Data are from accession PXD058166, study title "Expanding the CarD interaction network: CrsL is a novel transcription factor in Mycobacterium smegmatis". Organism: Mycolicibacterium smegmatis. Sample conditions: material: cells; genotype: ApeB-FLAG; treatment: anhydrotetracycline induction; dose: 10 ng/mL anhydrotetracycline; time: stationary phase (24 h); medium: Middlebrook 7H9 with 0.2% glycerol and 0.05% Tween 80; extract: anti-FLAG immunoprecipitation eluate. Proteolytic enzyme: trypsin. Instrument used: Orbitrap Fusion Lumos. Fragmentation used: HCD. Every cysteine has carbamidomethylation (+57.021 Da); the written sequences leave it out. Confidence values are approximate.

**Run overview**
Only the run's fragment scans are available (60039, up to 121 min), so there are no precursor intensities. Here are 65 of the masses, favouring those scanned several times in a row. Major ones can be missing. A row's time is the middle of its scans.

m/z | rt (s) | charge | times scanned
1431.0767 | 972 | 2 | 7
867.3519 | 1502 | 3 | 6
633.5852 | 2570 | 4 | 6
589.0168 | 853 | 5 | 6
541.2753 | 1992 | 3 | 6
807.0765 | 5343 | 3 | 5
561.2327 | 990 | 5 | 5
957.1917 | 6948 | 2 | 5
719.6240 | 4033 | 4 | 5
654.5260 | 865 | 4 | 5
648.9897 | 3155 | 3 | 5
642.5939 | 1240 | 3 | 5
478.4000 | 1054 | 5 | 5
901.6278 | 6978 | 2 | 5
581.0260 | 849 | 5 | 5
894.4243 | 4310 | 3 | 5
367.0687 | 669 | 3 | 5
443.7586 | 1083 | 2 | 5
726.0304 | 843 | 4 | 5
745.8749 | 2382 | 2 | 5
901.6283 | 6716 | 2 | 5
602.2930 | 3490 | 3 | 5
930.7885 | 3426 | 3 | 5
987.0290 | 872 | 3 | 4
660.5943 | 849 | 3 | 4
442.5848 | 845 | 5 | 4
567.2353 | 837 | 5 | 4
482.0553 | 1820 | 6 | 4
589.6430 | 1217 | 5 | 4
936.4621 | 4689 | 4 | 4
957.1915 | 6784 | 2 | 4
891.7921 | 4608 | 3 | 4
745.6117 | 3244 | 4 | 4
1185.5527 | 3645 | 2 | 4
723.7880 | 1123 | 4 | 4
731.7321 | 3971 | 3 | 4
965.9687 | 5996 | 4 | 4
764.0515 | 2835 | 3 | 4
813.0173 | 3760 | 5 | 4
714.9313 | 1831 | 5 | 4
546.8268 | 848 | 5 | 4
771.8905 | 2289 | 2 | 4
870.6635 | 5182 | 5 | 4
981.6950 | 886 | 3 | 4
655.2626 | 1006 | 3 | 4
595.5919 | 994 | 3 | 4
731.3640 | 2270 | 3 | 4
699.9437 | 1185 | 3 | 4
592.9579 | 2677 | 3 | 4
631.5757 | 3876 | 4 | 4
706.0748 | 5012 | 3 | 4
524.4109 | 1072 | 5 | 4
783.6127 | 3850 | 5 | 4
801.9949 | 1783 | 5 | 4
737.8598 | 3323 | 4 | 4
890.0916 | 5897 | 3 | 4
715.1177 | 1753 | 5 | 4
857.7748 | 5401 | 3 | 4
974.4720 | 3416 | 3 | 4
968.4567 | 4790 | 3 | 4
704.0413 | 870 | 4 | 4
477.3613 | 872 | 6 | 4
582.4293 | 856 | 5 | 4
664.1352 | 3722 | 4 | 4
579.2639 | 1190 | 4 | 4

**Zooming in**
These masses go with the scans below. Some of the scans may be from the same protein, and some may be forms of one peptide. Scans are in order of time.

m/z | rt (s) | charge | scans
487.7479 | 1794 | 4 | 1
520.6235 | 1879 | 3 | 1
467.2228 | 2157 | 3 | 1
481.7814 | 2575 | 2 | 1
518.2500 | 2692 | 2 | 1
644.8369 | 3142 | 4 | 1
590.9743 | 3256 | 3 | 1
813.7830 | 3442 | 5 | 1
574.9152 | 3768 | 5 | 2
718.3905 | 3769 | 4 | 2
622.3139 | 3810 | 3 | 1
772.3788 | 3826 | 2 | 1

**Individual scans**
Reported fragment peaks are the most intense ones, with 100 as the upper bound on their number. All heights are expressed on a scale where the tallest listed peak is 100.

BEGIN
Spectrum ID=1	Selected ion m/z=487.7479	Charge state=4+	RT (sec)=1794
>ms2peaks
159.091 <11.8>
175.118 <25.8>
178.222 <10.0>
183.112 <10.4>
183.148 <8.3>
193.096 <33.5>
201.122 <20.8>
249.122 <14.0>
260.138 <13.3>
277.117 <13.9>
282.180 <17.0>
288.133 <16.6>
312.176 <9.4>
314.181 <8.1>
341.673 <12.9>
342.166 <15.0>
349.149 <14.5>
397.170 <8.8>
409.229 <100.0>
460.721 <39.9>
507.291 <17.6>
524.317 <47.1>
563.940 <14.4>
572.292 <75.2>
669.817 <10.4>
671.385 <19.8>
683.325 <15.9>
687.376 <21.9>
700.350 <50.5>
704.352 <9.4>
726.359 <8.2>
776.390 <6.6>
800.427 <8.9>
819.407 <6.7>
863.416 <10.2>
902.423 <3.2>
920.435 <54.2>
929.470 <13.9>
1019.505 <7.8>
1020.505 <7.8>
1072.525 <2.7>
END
Peak labels:
* 175.118 = y1
* 249.122 = int FE-CO
* 277.117 = int FE
* 282.180 = int PIA
* 312.176 = y2
* 342.166 = y5-NH3++
* 349.149 = int GYQ
* 409.229 = y3
* 460.721 = y7++
* 507.291 = b5-NH3
* 524.317 = b5
* 572.292 = y4
* 671.385 = b6
* 683.325 = y5-NH3
* 700.350 = y5
* 800.427 = b7
* 863.416 = y6
* 920.435 = y7
* 929.470 = b8
* 1019.505 = y8
* 1020.505 = y8 M+1
Call: NKPIAFEEVGYQYPHR
Certainty: confident

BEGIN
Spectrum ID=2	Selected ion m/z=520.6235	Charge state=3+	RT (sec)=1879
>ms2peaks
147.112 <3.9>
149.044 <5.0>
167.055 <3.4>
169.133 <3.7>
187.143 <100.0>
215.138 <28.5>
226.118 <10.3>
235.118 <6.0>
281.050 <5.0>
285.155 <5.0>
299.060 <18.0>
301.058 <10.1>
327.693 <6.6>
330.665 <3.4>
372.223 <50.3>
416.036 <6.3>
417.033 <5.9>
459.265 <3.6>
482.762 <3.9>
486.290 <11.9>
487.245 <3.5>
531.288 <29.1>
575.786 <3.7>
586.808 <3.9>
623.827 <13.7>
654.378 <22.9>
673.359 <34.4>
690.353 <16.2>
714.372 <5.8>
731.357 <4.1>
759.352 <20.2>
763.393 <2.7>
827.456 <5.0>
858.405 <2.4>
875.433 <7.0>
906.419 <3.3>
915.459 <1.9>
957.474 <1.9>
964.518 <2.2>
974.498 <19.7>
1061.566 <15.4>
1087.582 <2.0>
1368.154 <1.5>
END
Peak labels:
* 147.112 = y1
* 187.143 = a2
* 215.138 = b2
* 226.118 = int QP
* 235.118 = int PH
* 285.155 = int VGQ
* 372.223 = y3
* 482.762 = y8++
* 487.245 = y4
* 531.288 = y9++
* 586.808 = y10-NH3++
* 623.827 = y11++
* 673.359 = y12++
* 690.353 = int PHLNLD
* 714.372 = y6
* 827.456 = y7
* 964.518 = y8
* 1061.566 = y9
Call: TLVGQPHLNLDPQK
Certainty: confident
Probable second peptide in the scan: CRVNSAAFPAPIEK, charge 3, m/z 520.61; its peaks: y4 486.290, y6 654.378, b7 759.352, b8 906.419

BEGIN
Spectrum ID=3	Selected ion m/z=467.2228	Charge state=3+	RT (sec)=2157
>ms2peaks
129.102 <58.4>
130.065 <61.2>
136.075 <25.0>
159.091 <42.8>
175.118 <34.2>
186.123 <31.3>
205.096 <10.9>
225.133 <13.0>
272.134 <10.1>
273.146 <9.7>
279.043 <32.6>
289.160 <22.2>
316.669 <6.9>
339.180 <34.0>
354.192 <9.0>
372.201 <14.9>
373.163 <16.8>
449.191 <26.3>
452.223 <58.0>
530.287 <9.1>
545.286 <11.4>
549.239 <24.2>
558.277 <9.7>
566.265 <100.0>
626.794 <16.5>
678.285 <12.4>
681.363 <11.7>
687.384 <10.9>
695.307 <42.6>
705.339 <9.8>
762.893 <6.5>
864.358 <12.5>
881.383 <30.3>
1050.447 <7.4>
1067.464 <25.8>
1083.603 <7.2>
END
Peak labels:
* 136.075 = imm Y
* 159.091 = imm W
* 175.118 = y1
* 186.123 = int GK
* 205.096 = b2
* 272.134 = y2-NH3
* 289.160 = y2
* 372.201 = int GKW
* 373.163 = int WW
* 452.223 = y3
* 549.239 = y4-NH3
* 558.277 = int GKWW
* 566.265 = y4
* 626.794 = y9++
* 678.285 = y5-NH3
* 695.307 = y5
* 864.358 = y6-NH3
* 881.383 = y6
* 1050.447 = y7-NH3
* 1067.464 = y7
Call: FGKWWENYNR
Certainty: confident

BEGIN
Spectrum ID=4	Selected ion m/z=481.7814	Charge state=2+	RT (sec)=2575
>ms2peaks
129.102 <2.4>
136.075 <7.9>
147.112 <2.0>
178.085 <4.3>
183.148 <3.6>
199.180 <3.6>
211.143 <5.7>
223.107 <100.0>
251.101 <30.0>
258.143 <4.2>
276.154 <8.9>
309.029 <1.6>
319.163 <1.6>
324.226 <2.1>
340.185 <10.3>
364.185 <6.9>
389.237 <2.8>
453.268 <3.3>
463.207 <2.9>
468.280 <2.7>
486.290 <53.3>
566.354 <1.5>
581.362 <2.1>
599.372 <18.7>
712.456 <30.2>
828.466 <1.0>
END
Peak labels:
* 129.102 = y1-H2O
* 136.075 = imm Y
* 147.112 = y1
* 183.148 = int LP-CO
* 211.143 = int LP
* 223.107 = a2
* 251.101 = b2
* 258.143 = y2-H2O
* 276.154 = y2
* 324.226 = int LLP
* 340.185 = int PLE
* 364.185 = b3
* 389.237 = y3
* 453.268 = int LPLE
* 468.280 = y4-H2O
* 486.290 = y4
* 581.362 = y5-H2O
* 599.372 = y5
* 712.456 = y6
Call: SYLLPLEK
Certainty: confident

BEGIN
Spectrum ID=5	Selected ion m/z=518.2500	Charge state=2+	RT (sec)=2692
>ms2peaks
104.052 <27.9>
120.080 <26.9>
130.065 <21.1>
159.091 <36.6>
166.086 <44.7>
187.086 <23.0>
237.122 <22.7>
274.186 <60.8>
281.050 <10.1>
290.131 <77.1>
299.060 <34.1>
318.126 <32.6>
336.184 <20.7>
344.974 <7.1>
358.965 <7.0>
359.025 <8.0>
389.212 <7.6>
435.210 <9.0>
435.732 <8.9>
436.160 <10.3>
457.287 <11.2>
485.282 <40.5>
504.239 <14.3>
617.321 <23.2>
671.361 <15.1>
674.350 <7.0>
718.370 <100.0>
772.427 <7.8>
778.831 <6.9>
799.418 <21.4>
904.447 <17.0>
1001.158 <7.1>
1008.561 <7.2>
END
Peak labels:
* 104.052 = imm M
* 159.091 = imm W
* 274.186 = y2
* 290.131 = a2
* 318.126 = b2
* 389.212 = y3
* 504.239 = y4
* 617.321 = y5
* 718.370 = y6
* 904.447 = y7
Call: MWTLDDVR
Certainty: confident

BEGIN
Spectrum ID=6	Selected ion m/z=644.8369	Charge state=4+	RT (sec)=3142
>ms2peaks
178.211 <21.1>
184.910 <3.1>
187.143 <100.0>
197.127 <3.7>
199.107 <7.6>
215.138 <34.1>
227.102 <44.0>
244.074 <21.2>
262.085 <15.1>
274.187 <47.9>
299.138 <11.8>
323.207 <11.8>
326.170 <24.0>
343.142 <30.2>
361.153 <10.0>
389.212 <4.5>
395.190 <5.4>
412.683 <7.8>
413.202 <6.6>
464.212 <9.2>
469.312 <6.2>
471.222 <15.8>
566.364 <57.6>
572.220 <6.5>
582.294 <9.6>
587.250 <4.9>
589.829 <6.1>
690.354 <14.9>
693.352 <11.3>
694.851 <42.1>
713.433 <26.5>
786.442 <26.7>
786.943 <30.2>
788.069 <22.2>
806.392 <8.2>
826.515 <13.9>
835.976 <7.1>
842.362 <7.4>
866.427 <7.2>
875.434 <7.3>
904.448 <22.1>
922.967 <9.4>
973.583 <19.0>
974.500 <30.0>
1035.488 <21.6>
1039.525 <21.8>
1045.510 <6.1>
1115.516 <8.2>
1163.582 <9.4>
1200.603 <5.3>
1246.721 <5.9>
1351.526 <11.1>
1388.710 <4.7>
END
Relative to scan 2, this peptide measures about 1016.47 Da heavier. The peaks in common include scan 2's b2. Shifted by that mass, divided by the ion's charge: scan 2's y1 to 1163.582 (y9 here), y9++ to 1039.525 (y17++ here).
Peak labels:
* 187.143 = a2
* 197.127 = b2-H2O
* 215.138 = b2
* 274.187 = y2
* 326.170 = int LDP
* 389.212 = y3
* 582.294 = y9++
* 690.354 = int PHLNLD
* 693.352 = y17+++
* 694.851 = y11++
* 788.069 = y20+++
* 904.448 = y7
* 1035.488 = y8
* 1039.525 = y17++
* 1163.582 = y9
Call: TLVGQPHLNLDPQKMWTLDDVR
Certainty: fairly confident

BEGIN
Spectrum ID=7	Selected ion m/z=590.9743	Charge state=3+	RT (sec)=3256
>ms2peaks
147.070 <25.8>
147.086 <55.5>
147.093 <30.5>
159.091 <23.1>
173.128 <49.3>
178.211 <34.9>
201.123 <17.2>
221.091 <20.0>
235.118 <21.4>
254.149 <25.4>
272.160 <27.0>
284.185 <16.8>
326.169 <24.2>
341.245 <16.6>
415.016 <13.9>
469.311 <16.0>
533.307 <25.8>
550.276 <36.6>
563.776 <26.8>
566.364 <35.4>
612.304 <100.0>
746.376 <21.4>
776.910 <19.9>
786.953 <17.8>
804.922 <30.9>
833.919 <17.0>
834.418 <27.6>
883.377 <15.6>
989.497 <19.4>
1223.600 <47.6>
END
Peak labels:
* 159.091 = imm W
* 221.091 = b2
* 254.149 = int GLT-H2O
* 272.160 = int GLT
* 563.776 = y9++
* 612.304 = y10++
* 989.497 = y8
* 1223.600 = y10
Call: YGLTIPHDLVEEAWK
Certainty: fairly confident

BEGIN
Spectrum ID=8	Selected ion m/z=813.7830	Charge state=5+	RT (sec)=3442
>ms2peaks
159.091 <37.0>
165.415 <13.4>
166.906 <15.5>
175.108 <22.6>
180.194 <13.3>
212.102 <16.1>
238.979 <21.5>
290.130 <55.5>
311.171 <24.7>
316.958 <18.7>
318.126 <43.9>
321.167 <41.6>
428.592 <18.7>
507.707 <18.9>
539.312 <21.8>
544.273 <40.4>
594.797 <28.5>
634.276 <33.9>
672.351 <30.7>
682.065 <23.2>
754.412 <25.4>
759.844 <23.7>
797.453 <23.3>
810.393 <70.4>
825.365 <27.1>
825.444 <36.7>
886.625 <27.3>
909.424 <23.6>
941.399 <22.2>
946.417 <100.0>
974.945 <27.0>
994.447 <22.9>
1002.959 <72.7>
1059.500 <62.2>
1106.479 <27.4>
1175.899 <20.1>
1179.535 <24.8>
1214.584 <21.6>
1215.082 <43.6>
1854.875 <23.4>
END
Peak labels:
* 159.091 = imm W
* 212.102 = int PN
* 290.130 = a2
* 311.171 = int PNV
* 318.126 = b2
* 759.844 = y13++
* 825.365 = y14++
* 946.417 = y16++
* 994.447 = y17-NH3++
* 1002.959 = y17++
* 1059.500 = y18++
* 1214.584 = y21++
* 1215.082 = y21++ M+1
Call: MWTLDDVRGNTFNSPNVLLNQMTDDERDAHVAAYR
Certainty: tentative

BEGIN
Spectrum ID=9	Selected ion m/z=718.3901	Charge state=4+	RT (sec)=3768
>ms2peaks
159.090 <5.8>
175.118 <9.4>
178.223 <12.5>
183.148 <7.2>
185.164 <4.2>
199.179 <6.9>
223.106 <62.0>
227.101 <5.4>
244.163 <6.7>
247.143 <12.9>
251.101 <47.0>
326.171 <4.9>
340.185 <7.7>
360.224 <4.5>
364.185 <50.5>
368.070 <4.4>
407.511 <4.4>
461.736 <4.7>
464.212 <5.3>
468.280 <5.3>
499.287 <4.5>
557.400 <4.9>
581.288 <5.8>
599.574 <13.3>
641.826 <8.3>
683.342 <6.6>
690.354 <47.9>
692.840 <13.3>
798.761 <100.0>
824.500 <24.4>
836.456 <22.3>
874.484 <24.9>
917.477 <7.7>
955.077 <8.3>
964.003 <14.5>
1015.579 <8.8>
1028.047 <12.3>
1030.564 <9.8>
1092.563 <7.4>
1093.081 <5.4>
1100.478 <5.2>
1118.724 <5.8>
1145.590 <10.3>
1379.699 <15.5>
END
Peak labels:
* 159.090 = imm W
* 175.118 = y1
* 223.106 = a2
* 251.101 = b2
* 340.185 = int PLE
* 364.185 = b3
* 468.280 = int PLEK
* 641.826 = y10++
* 690.354 = y11++
* 798.761 = y20+++
* 836.456 = y21+++
* 917.477 = y7
* 964.003 = y16++
* 1028.047 = y17++
* 1030.564 = y8
* 1092.563 = y18++
* 1145.590 = y9
* 1379.699 = y11
Call: SYLLPLEKYGLTIPHDLVEEAWKR
Certainty: confident

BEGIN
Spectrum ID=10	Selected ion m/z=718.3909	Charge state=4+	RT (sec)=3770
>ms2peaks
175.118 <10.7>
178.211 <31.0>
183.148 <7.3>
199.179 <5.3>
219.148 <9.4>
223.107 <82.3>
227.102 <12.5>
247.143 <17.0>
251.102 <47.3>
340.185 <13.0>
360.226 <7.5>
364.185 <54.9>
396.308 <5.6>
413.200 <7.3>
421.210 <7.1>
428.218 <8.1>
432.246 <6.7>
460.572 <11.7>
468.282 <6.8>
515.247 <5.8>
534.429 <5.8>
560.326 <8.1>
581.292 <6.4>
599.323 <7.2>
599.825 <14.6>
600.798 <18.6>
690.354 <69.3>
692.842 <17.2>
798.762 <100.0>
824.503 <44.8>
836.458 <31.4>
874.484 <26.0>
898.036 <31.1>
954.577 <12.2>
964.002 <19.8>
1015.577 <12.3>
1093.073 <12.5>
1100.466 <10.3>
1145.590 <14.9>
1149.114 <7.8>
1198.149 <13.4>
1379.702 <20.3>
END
Same precursor as scan 9 and at about the same time. The peaks in common include scan 9's b3, y1, y9, y11, y11++, y16++, y20+++ and y21+++.
Peak labels:
* 175.118 = y1
* 223.107 = a2
* 251.102 = b2
* 340.185 = int PLE
* 364.185 = b3
* 421.210 = int EKY
* 428.218 = y10+++
* 460.572 = y11+++
* 468.282 = int PLEK
* 560.326 = y4
* 690.354 = y11++
* 798.762 = y20+++
* 836.458 = y21+++
* 964.002 = y16++
* 1145.590 = y9
* 1149.114 = y19++
* 1379.702 = y11
Call: SYLLPLEKYGLTIPHDLVEEAWKR
Certainty: fairly confident

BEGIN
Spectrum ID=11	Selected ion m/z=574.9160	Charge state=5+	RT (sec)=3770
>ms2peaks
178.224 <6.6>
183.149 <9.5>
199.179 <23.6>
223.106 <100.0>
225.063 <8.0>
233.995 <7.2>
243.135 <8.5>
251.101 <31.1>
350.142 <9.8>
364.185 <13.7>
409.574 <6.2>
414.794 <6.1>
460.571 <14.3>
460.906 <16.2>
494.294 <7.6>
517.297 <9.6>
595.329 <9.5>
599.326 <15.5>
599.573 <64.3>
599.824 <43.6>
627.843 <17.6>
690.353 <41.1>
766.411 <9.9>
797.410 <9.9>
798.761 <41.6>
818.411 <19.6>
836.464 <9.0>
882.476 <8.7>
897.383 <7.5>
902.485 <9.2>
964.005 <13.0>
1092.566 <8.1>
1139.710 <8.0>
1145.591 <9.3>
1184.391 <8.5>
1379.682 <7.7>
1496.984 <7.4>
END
Same neutral mass as scan 10, at another charge and at about the same time. The peaks in common include that scan's b2, b3, y9, y11++, y11+++, y16++ and y20+++.
Peak labels:
* 223.106 = a2
* 251.101 = b2
* 350.142 = int PHD
* 364.185 = b3
* 460.571 = y11+++
* 460.906 = y11+++ M+1
* 690.353 = y11++
* 766.411 = y19+++
* 798.761 = y20+++
* 818.411 = y6
* 882.476 = y15++
* 964.005 = y16++
* 1092.566 = y18++
* 1145.591 = y9
Call: SYLLPLEKYGLTIPHDLVEEAWKR
Certainty: fairly confident

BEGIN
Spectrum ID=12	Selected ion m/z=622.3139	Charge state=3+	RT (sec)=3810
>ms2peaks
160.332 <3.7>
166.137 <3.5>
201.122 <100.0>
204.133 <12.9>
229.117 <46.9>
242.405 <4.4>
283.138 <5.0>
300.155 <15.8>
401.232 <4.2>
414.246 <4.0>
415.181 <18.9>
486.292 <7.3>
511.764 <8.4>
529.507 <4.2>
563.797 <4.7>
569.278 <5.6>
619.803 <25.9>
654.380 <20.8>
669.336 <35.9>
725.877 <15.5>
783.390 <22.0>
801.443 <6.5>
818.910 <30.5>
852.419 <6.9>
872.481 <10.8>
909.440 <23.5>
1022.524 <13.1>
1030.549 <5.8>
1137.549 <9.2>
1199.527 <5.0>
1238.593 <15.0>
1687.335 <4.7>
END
Peak labels:
* 201.122 = a2
* 204.133 = y2
* 229.117 = b2
* 300.155 = b3
* 415.181 = b4
* 511.764 = y9++
* 569.278 = y10++
* 619.803 = y11++
* 669.336 = y12++
* 725.877 = y13++
* 783.390 = y14++
* 818.910 = y15++
* 852.419 = y7
* 909.440 = y8
* 1022.524 = y9
* 1137.549 = y10
* 1238.593 = y11
Call: DLADIVTDLGYVRDDGK
Certainty: confident

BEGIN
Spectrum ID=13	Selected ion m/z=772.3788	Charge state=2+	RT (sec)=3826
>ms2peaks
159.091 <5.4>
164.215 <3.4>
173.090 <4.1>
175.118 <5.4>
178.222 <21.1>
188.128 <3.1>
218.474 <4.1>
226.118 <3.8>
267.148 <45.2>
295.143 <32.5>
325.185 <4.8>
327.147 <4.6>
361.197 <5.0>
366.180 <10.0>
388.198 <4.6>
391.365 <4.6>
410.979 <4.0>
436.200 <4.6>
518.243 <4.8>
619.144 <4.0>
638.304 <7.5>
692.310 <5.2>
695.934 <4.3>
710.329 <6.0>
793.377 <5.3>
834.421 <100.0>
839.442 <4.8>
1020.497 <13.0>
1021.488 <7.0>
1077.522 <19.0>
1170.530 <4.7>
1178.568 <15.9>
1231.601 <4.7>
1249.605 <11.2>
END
Peak labels:
* 159.091 = imm W
* 173.090 = int AT
* 175.118 = y1
* 267.148 = a2
* 295.143 = b2
* 361.197 = y2
* 366.180 = b3
* 638.304 = y4
* 692.310 = b6-H2O
* 710.329 = b6
* 834.421 = y6
* 1020.497 = b9
* 1077.522 = y8
* 1178.568 = y9
* 1231.601 = y10-H2O
* 1249.605 = y10
Call: FFATGWPVNYWR
Certainty: confident

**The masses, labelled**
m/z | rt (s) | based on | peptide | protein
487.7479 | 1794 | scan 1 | NKPIAFEEVGYQYPHR | mimA
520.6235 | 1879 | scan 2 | TLVGQPHLNLDPQK | mimA
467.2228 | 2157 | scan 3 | FGKWWENYNR | mimA
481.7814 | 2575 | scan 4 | SYLLPLEK | mimA
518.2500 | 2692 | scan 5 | MWTLDDVR | mimA
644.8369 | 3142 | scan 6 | TLVGQPHLNLDPQKMWTLDDVR | mimA
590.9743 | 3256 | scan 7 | YGLTIPHDLVEEAWK | mimA
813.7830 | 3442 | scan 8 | MWTLDDVRGNTFNSPNVLLNQMTDDERDAHVAAYR (uncertain) | mimA, if the peptide is right
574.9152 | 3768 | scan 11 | SYLLPLEKYGLTIPHDLVEEAWKR | mimA
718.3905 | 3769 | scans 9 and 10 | SYLLPLEKYGLTIPHDLVEEAWKR | mimA
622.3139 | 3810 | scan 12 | DLADIVTDLGYVRDDGK | mimA
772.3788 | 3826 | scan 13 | FFATGWPVNYWR | mimA

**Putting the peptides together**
- Scans 1, 2, 3, 4, 5, 6, 7, 9, 10, 11, 12 and 13: 10 peptides of Propane 2-monooxygenase, hydroxylase component large subunit (mimA, A0QTU8). These scans cover residues 302-325, 338-349, 372-381, 388-403 and 471-509 of its 542 residues. Scan 8 may belong here too.